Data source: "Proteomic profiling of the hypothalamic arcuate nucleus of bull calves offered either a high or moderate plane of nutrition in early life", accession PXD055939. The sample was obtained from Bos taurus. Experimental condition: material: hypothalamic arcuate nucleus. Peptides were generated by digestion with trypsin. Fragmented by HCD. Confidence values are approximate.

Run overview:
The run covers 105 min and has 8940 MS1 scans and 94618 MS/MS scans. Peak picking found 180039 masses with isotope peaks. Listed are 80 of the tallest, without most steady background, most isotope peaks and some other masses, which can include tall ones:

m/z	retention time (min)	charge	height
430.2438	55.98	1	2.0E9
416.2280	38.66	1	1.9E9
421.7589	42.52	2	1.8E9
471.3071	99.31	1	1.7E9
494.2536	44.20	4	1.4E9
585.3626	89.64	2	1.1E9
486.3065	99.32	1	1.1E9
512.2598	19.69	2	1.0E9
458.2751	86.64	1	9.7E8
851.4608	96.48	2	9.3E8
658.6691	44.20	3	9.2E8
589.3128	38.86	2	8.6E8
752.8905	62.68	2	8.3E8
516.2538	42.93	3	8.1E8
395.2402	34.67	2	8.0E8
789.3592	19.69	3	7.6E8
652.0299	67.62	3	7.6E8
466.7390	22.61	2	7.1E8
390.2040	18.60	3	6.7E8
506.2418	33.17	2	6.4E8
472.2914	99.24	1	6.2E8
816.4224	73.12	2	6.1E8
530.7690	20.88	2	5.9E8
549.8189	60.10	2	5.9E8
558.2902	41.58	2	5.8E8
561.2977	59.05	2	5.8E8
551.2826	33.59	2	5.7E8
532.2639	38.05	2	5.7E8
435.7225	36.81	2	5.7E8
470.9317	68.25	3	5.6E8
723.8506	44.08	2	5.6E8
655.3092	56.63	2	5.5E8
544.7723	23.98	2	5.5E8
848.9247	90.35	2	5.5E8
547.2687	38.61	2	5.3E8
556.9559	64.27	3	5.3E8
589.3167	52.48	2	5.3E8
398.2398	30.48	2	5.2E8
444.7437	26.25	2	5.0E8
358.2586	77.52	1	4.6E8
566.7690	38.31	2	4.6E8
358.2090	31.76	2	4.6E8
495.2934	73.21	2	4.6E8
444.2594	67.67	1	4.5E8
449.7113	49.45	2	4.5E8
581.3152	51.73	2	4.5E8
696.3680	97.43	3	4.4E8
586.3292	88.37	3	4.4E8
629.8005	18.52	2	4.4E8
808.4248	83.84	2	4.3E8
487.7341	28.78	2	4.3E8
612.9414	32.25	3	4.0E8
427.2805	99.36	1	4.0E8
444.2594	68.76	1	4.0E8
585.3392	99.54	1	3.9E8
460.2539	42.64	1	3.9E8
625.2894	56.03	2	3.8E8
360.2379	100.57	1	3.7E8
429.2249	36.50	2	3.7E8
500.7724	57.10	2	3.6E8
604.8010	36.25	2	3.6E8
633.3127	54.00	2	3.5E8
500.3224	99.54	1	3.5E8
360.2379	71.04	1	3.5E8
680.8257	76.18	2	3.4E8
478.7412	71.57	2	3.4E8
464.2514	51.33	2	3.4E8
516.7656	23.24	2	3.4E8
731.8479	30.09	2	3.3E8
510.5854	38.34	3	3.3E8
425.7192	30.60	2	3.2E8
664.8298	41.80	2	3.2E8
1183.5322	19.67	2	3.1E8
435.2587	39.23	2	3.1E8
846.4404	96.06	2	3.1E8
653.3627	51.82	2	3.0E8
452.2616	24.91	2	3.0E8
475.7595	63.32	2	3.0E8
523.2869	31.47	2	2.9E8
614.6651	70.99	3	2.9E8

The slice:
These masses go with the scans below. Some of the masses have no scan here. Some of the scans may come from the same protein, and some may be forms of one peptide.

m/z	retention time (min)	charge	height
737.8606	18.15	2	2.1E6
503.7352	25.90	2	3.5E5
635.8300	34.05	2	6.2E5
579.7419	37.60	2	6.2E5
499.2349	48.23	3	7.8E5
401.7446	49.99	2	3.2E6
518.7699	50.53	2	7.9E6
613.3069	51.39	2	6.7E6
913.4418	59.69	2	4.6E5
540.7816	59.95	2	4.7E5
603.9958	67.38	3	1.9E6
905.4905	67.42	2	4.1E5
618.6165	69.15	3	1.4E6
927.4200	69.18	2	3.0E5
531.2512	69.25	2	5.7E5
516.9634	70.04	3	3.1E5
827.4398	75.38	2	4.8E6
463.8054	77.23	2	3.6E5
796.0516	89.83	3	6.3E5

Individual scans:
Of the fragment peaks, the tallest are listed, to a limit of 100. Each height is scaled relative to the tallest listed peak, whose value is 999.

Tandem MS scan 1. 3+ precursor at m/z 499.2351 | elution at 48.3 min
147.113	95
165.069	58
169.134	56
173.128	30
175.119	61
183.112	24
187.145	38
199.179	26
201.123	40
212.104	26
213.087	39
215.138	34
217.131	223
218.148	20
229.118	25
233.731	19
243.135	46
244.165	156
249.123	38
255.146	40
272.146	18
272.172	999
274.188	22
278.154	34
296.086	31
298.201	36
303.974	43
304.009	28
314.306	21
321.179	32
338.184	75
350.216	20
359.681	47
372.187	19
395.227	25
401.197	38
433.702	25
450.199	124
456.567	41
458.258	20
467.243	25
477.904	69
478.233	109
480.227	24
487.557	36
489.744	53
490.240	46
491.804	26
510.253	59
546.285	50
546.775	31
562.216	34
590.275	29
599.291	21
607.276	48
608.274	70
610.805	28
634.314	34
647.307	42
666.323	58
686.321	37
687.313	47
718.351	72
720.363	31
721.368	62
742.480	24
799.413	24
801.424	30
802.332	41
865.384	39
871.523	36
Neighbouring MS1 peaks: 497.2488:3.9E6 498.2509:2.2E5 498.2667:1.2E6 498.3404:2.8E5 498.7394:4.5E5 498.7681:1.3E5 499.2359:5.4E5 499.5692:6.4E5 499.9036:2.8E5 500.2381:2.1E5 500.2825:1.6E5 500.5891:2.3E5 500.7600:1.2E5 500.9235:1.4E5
Interpreted peaks:
| m/z | ion |
|---|---|
| 147.113 | y_1 |
| 212.104 | b_2-CH4SO |
| 359.681 | y_6^2 |
| 395.227 | y_3 |
| 477.904 | precursor-CH4SO^3 |
| 489.744 | y_8^2 |
| 510.253 | y_4 |
| 546.285 | y_9^2 |
| 610.805 | y_10^2 |
| 647.307 | y_5 |
| 666.323 | y_11-NH3^2 |
| 718.351 | y_6 |
| 865.384 | y_7 |
Matches:
  M[Oxidation]QELLM[Oxidation]AHDFTK (confidence 90%)

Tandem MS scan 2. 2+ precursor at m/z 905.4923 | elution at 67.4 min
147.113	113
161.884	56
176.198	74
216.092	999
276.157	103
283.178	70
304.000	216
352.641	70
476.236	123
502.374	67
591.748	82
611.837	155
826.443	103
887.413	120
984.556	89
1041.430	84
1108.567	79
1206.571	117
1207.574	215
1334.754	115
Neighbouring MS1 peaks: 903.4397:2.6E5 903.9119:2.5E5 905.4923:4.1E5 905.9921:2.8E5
Interpreted peaks:
| m/z | ion |
|---|---|
| 147.113 | y_1 |
| 276.157 | y_2 |
| 476.236 | y_4 |
| 826.443 | b_8 |
| 1108.567 | b_11 |
| 1334.754 | b_13 |
Matches:
  RAAGEVIEPANLLAEEK (confidence 90%)

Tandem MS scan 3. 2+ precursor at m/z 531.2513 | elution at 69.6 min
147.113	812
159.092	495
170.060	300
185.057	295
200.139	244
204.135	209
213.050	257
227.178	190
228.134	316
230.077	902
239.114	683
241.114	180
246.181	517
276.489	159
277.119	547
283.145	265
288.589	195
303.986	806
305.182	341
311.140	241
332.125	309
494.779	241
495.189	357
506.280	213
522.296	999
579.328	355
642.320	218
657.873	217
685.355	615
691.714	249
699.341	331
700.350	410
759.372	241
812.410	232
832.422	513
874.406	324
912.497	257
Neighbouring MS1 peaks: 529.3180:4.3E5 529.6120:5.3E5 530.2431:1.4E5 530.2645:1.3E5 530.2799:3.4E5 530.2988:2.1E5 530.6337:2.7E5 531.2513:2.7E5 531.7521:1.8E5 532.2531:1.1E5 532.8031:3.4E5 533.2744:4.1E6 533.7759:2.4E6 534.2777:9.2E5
Interpreted peaks:
| m/z | ion |
|---|---|
| 147.113 | y_1 |
| 213.050 | b_2-NH3 |
| 230.077 | b_2 |
| 246.181 | y_2 |
| 522.296 | y_4 |
| 685.355 | y_5 |
| 832.422 | y_6 |
Matches:
  DNFYFEVK (confidence 99%)

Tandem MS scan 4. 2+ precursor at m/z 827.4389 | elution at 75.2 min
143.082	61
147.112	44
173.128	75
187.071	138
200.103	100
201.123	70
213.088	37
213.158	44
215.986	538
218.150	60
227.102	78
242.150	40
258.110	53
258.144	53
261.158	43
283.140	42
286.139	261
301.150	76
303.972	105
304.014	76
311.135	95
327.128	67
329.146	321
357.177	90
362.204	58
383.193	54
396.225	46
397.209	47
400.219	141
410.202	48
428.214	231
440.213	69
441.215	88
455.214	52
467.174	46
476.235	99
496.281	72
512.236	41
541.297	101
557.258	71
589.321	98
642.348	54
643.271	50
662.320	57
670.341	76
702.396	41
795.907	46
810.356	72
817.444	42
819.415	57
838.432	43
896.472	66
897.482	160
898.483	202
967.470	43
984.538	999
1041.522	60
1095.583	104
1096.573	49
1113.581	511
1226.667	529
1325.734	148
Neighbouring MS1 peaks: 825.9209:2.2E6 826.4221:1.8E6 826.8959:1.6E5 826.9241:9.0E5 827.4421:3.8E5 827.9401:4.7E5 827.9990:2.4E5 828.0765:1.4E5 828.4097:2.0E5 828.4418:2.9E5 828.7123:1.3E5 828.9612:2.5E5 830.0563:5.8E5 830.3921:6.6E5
Compared with scan 2, this peptide measures about 156.11 Da lighter. Recurring here: scan 2's y_1 and y_4. Shifted by that mass: scan 2's b_8 to 670.341 (b_7 here).
Interpreted peaks:
| m/z | ion |
|---|---|
| 143.082 | b_2 |
| 147.112 | y_1 |
| 187.071 | internal GE |
| 200.103 | b_3 |
| 213.158 | internal VI |
| 227.102 | internal EP |
| 258.110 | internal AGE |
| 258.144 | y_2-H2O |
| 283.140 | internal PAN |
| 286.139 | internal GEV |
| 301.150 | a_4 |
| 311.135 | b_4-H2O |
| 329.146 | b_4 |
| 357.177 | internal AGEV |
| 396.225 | internal PANL |
| 400.219 | a_5 |
| 410.202 | b_5-H2O |
| 428.214 | b_5 |
| 476.235 | y_4 |
| 541.297 | b_6 |
| 589.321 | y_5 |
| 642.348 | a_7 |
| 670.341 | b_7 |
| 838.432 | b_9 |
| 984.538 | y_9 |
| 1113.581 | y_10 |
| 1226.667 | y_11 |
| 1325.734 | y_12 |
Matches:
  AAGEVIEPANLLAEEK (confidence 99%)

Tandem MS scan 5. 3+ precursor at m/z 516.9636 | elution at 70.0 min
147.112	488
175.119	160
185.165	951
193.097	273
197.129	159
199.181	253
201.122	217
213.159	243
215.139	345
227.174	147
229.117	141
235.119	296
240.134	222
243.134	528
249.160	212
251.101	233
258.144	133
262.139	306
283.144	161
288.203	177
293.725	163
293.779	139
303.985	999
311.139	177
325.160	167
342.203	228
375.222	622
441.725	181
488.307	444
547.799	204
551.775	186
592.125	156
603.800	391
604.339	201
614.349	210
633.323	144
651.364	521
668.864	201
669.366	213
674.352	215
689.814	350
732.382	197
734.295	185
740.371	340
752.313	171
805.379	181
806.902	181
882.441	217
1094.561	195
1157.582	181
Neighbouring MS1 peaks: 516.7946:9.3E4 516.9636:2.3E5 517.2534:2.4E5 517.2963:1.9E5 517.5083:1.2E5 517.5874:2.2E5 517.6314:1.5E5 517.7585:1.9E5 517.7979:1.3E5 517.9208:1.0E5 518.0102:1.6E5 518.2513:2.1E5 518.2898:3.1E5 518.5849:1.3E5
Interpreted peaks:
| m/z | ion |
|---|---|
| 147.112 | y_1 |
| 185.165 | a_2 |
| 213.159 | b_2 |
| 342.203 | b_3 |
| 441.725 | y_9^2 |
| 547.799 | y_11^2 |
| 604.339 | y_12^2 |
| 668.864 | y_13^2 |
| 669.366 | y_13^2 13C |
| 674.352 | y_7 |
| 882.441 | y_9 |
Matches:
  LVELLVAHGADLNGK (confidence 90%)

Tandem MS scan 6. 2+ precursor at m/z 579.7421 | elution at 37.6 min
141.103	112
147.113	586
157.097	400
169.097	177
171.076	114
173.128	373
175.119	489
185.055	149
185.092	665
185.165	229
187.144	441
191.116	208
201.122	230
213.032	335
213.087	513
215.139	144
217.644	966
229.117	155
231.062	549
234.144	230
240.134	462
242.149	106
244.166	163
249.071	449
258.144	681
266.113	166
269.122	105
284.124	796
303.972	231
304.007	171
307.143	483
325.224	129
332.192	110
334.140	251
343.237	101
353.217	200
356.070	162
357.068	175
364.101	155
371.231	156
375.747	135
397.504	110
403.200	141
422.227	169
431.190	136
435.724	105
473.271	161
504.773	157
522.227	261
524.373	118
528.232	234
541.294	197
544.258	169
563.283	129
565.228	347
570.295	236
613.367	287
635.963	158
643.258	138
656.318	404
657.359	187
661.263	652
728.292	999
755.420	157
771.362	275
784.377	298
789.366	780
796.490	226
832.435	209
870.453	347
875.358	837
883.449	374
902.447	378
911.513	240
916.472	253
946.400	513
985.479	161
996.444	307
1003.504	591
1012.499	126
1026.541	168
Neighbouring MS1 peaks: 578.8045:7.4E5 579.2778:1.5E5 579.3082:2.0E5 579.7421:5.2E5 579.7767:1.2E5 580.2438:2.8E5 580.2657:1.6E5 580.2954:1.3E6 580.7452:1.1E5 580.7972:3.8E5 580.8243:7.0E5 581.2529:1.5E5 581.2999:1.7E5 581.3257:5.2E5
Interpreted peaks:
| m/z | ion |
|---|---|
| 147.113 | y_1 |
| 185.092 | a_2 |
| 213.087 | b_2 |
| 266.113 | b_3-H2O |
| 284.124 | b_3 |
| 307.143 | y_2 |
| 403.200 | a_4 |
| 431.190 | b_4 |
| 522.227 | y_8^2 |
| 565.228 | y_4 |
| 728.292 | y_5 |
| 875.358 | y_6 |
| 946.400 | y_7 |
Matches:
  DPAFYEEC[Carbamidomethyl]K (confidence 99%)
Probably mixed in: GVTIKPTVDDD, charge 2, m/z 580.30; its peaks: b_2 157.097, y_2 249.071, b_3 258.144, y_3 364.101, b_4 371.231, y_6 661.263, y_7 789.366, b_8 796.490, y_8 902.447, b_9 911.513, b_10 1026.541

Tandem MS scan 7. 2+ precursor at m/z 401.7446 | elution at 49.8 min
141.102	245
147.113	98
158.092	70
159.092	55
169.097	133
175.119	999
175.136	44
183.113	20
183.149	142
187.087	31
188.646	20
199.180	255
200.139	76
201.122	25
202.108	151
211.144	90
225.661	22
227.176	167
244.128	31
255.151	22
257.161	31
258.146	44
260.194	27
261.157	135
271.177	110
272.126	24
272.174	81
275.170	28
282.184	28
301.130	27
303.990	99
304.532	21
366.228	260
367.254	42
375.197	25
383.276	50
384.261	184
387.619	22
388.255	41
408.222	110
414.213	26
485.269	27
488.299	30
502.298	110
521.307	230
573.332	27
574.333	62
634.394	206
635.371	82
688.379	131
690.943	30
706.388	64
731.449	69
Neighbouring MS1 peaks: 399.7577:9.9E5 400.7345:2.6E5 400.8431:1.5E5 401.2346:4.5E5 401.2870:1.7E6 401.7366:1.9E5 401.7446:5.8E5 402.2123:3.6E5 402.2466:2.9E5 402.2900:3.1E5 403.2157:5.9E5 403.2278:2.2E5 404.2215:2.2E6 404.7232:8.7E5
Interpreted peaks:
| m/z | ion |
|---|---|
| 141.102 | a_2 |
| 147.113 | y_1 |
| 169.097 | b_2 |
| 244.128 | y_2-NH3 |
| 261.157 | y_2 |
| 282.184 | b_3 |
| 366.228 | y_6^2 |
| 408.222 | y_3 |
| 521.307 | y_4 |
| 634.394 | y_5 |
| 731.449 | y_6 |
Matches:
  APILFNK (confidence 99%)

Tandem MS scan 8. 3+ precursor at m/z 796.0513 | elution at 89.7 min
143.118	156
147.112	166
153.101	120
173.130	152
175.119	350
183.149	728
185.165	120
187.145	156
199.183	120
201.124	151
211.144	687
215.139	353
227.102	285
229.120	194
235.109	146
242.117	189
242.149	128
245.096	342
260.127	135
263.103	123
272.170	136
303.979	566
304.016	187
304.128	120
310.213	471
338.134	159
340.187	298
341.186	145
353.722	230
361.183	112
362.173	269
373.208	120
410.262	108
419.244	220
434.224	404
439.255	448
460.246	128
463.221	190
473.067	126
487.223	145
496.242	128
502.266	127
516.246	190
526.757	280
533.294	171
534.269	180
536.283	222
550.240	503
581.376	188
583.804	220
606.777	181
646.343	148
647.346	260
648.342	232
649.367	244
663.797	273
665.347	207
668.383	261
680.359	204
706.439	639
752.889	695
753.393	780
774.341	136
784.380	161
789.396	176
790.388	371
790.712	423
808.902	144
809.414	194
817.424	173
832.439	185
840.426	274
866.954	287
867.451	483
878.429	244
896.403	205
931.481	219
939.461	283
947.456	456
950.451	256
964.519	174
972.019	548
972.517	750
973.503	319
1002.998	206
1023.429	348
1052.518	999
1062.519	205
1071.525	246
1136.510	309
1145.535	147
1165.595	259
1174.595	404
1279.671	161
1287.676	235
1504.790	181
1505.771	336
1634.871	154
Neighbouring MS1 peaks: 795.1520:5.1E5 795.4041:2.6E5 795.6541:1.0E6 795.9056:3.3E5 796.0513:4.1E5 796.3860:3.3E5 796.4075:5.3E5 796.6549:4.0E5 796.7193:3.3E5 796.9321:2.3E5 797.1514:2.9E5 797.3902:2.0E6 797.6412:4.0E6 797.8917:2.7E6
Interpreted peaks:
| m/z | ion |
|---|---|
| 175.119 | y_1 |
| 245.096 | b_2 |
| 419.244 | y_3 |
| 487.223 | b_4 |
| 534.269 | y_4 |
| 550.240 | b_10^2 |
| 606.777 | b_11^2 |
| 647.346 | y_5 |
| 663.797 | b_12^2 |
| 790.388 | precursor-NH3^3 |
| 832.439 | y_7 |
| 878.429 | y_15^2 |
| 947.456 | y_8 |
| 950.451 | y_17^2 |
| 1062.519 | y_19-H2O^2 |
| 1071.525 | y_19^2 |
| 1136.510 | y_20-NH3^2 |
| 1174.595 | y_10 |
| 1287.676 | y_11 |
Matches:
  PM[Oxidation]EISGTHTEINLDNAIDMIR (confidence 85%)
  P[Oxidation]MEISGTHTEINLDNAIDMIR (confidence 15%)
Too few site-determining ions to place the modification firmly.

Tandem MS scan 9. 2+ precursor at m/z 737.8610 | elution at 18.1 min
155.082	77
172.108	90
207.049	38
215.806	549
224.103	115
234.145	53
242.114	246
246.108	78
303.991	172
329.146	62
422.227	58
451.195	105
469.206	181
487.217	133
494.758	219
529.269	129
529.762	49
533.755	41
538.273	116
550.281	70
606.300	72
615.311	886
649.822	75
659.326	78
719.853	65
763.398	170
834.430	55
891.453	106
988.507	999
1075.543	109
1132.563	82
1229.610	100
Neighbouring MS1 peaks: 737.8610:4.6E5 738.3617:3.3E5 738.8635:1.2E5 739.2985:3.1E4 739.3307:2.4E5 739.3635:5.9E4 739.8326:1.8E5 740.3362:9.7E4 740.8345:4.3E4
Interpreted peaks:
| m/z | ion |
|---|---|
| 155.082 | internal PG |
| 224.103 | internal GSP-H2O |
| 234.145 | y_2 |
| 242.114 | internal GSP |
| 246.108 | b_3 |
| 329.146 | internal SPGS |
| 422.227 | y_4 |
| 469.206 | b_6-H2O |
| 487.217 | b_6 |
| 494.758 | y_11^2 |
| 529.269 | y_12-H2O^2 |
| 529.762 | y_12-NH3^2 |
| 538.273 | y_12^2 |
| 550.281 | y_5 |
| 606.300 | y_14-H2O^2 |
| 615.311 | y_14^2 |
| 649.822 | y_15-H2O^2 |
| 763.398 | y_8 |
| 834.430 | y_9 |
| 891.453 | y_10 |
| 988.507 | y_11 |
| 1075.543 | y_12 |
| 1132.563 | y_13 |
| 1229.610 | y_14 |
Matches:
  TGSPGSPGAGGVQSTSK (confidence 99%)

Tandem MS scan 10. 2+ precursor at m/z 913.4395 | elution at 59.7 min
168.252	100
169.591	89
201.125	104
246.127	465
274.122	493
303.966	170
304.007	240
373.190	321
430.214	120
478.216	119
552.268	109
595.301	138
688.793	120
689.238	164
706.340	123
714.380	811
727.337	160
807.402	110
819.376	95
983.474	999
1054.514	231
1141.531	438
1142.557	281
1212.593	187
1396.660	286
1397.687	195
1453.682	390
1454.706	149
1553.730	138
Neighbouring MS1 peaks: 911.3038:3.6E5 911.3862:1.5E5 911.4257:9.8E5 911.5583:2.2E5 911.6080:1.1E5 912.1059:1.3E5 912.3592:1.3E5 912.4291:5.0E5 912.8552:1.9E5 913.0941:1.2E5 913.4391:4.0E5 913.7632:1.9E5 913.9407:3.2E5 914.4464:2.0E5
Interpreted peaks:
| m/z | ion |
|---|---|
| 246.127 | a_2 |
| 274.122 | b_2 |
| 373.190 | b_3 |
| 430.214 | b_4 |
| 714.380 | y_6 |
| 727.337 | y_15^2 |
| 983.474 | y_9 |
| 1054.514 | y_10 |
| 1141.531 | y_11 |
| 1212.593 | y_12 |
| 1396.660 | y_14 |
| 1453.682 | y_15 |
Matches:
  C[Carbamidomethyl]LVGPSASAPGDPEELAR (confidence 90%)

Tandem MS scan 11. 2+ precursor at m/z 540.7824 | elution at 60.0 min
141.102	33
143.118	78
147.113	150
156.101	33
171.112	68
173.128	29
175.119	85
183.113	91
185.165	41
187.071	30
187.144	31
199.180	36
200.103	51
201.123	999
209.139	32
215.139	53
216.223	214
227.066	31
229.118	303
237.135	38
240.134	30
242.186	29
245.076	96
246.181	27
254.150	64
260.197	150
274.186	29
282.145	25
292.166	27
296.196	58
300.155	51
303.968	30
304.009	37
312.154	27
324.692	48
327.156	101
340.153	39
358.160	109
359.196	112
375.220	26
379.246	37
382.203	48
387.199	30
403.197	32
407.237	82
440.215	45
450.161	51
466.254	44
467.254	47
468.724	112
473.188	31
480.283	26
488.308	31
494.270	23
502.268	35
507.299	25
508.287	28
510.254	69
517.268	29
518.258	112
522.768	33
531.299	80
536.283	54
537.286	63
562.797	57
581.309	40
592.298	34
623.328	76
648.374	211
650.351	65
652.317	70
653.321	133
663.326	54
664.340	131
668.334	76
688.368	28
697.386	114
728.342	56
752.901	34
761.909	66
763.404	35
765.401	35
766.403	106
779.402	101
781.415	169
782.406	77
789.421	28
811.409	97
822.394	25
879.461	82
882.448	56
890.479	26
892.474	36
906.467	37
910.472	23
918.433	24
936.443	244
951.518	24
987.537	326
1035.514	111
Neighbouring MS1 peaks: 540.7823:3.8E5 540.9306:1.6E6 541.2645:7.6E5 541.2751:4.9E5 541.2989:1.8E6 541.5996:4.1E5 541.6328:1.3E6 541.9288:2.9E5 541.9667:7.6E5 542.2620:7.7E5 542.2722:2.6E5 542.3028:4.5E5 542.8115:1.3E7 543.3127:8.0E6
Interpreted peaks:
| m/z | ion |
|---|---|
| 147.113 | y_1 |
| 187.071 | b_2 |
| 282.145 | b_3-H2O |
| 300.155 | b_3 |
| 382.203 | y_7-H2O^2 |
| 440.215 | b_5-H2O |
| 467.254 | y_9-H2O^2 |
| 510.254 | y_4 |
| 763.404 | y_7-H2O |
| 781.415 | y_7 |
| 951.518 | y_9 |
Matches:
  EGIGTISFEK (confidence 90%)
Probably mixed in: DLEDIVGGGDYKPDK, charge 3, m/z 540.93; its peaks: b_2 229.118, b_3 358.160, b_4 473.188, y_5 650.351, y_7 822.394, y_9 936.443, y_10 1035.514

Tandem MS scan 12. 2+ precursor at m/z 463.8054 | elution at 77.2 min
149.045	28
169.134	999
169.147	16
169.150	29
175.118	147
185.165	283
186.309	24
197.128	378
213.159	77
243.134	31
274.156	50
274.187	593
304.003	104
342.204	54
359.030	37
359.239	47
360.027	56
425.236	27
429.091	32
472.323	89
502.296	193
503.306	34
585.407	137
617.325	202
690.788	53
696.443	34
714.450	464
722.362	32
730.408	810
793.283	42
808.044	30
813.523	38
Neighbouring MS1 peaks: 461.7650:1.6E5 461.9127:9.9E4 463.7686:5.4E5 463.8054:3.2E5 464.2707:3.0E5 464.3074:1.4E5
Interpreted peaks:
| m/z | ion |
|---|---|
| 175.118 | y_1 |
| 185.165 | a_2 |
| 213.159 | b_2 |
| 342.204 | b_3 |
| 359.239 | y_3 |
| 472.323 | y_4 |
| 585.407 | y_5 |
| 696.443 | y_6-H2O |
| 714.450 | y_6 |
| 813.523 | y_7 |
Matches:
  LVELLIAR (confidence 95%)
  IVELLLAR (confidence 5%)
The sequence fits with Ile and with Leu.

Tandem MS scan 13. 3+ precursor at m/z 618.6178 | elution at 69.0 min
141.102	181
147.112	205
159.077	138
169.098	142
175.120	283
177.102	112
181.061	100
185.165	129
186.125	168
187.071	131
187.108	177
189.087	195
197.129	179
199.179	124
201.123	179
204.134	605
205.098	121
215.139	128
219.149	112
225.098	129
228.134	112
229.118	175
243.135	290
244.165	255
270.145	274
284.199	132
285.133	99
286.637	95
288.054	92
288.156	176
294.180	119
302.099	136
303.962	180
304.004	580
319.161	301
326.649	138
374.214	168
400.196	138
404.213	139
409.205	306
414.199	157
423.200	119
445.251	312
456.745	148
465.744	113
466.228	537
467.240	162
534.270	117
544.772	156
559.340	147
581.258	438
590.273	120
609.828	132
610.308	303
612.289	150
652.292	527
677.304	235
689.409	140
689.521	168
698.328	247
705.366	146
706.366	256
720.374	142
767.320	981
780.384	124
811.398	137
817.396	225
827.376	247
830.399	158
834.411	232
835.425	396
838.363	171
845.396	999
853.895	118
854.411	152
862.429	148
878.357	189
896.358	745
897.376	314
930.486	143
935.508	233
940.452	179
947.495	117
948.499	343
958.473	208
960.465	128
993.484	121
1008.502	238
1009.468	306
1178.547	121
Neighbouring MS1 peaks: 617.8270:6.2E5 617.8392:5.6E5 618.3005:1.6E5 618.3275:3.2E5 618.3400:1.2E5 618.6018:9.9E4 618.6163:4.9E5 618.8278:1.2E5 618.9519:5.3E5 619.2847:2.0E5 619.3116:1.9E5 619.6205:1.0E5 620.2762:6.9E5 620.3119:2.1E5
Interpreted peaks:
| m/z | ion |
|---|---|
| 147.112 | y_1 |
| 177.102 | a_2 |
| 186.125 | y_2-H2O |
| 187.108 | y_2-NH3 |
| 204.134 | y_2 |
| 205.098 | b_2 |
| 286.637 | b_5-H2O^2 |
| 302.099 | internal DAD |
| 319.161 | y_3 |
| 326.649 | y_6^2 |
| 414.199 | b_8-H2O^2 |
| 423.200 | b_8^2 |
| 466.228 | y_4 |
| 581.258 | y_5 |
| 590.273 | b_5 |
| 652.292 | y_6 |
| 677.304 | b_6 |
| 767.320 | y_7 |
| 817.396 | a_8 |
| 827.376 | b_8-H2O |
| 845.396 | b_8 |
| 853.895 | y_16^2 |
| 878.357 | y_8-H2O |
| 896.358 | y_8 |
| 930.486 | a_9 |
| 940.452 | b_9-H2O |
| 958.473 | b_9 |
Matches:
  FGTFHSPALEDADFDGK (confidence 99%)

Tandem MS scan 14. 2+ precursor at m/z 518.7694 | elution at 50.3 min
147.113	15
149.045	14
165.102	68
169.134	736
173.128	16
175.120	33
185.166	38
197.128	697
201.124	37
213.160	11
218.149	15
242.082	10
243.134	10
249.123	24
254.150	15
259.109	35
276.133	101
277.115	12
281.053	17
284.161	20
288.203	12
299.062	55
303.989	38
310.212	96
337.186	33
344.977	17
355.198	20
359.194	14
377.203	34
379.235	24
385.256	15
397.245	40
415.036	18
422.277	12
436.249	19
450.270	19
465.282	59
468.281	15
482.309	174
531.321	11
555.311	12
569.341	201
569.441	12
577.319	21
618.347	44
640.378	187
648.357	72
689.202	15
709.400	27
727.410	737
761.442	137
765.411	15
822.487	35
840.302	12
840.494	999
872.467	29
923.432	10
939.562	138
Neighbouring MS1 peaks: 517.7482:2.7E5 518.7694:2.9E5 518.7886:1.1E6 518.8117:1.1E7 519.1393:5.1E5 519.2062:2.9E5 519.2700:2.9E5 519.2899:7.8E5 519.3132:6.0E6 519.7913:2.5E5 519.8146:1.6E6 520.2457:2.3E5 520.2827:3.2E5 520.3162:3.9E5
Interpreted peaks:
| m/z | ion |
|---|---|
| 147.113 | y_1 |
| 201.124 | y_2-NH3 |
| 218.149 | y_2 |
| 531.321 | y_5 |
| 618.347 | y_6 |
| 765.411 | y_7 |
Matches:
  EAAFSLAEAK (confidence 90%)

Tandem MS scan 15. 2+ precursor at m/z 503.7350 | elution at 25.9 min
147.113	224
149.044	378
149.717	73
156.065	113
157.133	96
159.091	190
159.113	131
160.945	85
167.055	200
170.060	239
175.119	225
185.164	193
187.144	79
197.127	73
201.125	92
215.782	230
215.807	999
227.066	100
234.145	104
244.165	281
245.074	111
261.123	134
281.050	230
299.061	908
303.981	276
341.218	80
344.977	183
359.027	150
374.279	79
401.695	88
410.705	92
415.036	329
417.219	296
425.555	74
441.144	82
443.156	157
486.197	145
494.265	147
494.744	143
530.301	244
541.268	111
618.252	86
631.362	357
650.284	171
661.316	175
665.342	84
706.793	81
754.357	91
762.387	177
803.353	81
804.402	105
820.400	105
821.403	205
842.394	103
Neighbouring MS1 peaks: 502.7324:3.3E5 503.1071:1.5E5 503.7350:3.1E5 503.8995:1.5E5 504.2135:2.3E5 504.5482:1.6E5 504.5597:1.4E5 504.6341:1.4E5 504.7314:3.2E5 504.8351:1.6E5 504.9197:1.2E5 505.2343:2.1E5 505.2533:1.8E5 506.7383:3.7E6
Interpreted peaks:
| m/z | ion |
|---|---|
| 175.119 | y_1 |
| 227.066 | b_2-H2O |
| 245.074 | b_2 |
| 417.219 | y_3 |
| 530.301 | y_4 |
| 631.362 | y_5 |
| 762.387 | y_6 |
Matches:
  EDMTLNQR (confidence 98%)

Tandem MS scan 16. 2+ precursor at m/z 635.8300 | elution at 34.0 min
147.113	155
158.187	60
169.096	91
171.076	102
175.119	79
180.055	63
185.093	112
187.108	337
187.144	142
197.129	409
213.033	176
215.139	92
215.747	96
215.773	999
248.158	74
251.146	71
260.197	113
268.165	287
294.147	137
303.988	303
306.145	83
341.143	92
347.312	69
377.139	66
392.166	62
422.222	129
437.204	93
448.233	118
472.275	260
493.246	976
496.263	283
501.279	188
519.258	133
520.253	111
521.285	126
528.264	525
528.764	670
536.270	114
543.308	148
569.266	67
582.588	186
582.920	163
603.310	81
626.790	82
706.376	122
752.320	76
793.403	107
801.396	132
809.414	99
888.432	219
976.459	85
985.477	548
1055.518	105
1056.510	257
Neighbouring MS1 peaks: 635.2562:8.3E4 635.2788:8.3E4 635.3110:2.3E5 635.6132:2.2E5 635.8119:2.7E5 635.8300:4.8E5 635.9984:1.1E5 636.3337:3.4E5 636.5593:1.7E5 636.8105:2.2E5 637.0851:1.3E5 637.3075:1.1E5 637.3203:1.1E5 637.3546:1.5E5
Interpreted peaks:
| m/z | ion |
|---|---|
| 147.113 | y_1 |
| 169.096 | internal AP |
| 185.093 | internal PS |
| 187.144 | a_2 |
| 197.129 | b_2-H2O |
| 215.139 | b_2 |
| 268.165 | b_3-H2O |
| 472.275 | y_4 |
| 493.246 | y_9^2 |
| 520.253 | y_10-NH3^2 |
| 528.764 | y_10^2 |
| 543.308 | y_5 |
| 801.396 | y_7 |
| 888.432 | y_8 |
| 985.477 | y_9 |
| 1056.510 | y_10 |
Matches:
  LTAPSEEAPVEK (confidence 99%)

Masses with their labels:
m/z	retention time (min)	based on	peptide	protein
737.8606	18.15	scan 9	TGSPGSPGAGGVQSTSK	DYNC1LI2
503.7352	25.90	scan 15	EDMTLNQR	ESYT2
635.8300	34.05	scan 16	LTAPSEEAPVEK	PPP1R16A
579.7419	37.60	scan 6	DPAFYEEC[Carbamidomethyl]K	CMC1
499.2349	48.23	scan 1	M[Oxidation]QELLM[Oxidation]AHDFTK	EHD2
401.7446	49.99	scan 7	APILFNK	NNT
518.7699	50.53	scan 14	EAAFSLAEAK	ATP6V1D
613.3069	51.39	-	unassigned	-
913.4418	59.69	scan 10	C[Carbamidomethyl]LVGPSASAPGDPEELAR	Uncharacterized protein C1orf198 homolog (Q58CU6)
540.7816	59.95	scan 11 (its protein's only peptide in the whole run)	EGIGTISFEK	CETN4 (rests on one peptide)
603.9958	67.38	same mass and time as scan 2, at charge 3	RAAGEVIEPANLLAEEK	ATP6V1D
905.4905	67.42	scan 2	RAAGEVIEPANLLAEEK	ATP6V1D
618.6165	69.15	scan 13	FGTFHSPALEDADFDGK	EHD2
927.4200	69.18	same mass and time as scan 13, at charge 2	FGTFHSPALEDADFDGK	EHD2
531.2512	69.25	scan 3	DNFYFEVK	NNT
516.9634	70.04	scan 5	LVELLVAHGADLNGK	PPP1R16A
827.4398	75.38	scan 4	AAGEVIEPANLLAEEK	ATP6V1D
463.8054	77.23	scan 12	LVELLIAR	PPP1R16A
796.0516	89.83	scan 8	PM[Oxidation]EISGTHTEINLDNAIDMIR (site uncertain)	NNT

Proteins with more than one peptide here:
- Scans 1 and 13: 2 peptides of EH-domain containing 2 (EHD2, Q2KJ47). These scans cover residues 42-58 and 359-370 of its 543 residues.
- Scans 2, 4 and 14: 3 peptides of V-type proton ATPase subunit D (ATP6V1D, P39942). These scans cover residues 64-73 and 224-240 of its 247 residues.
- Scans 3, 7 and 8: 3 peptides of NAD(P) transhydrogenase, mitochondrial (NNT, P11024). These scans cover residues 325-331, 404-411 and 902-922 of its 1086 residues.
- Scans 5, 12 and 16: 3 peptides of Protein phosphatase 1 regulatory subunit 16A (PPP1R16A, A0AAA9U0L6). These scans cover residues 226-233, 354-368 and 581-592 of its 599 residues.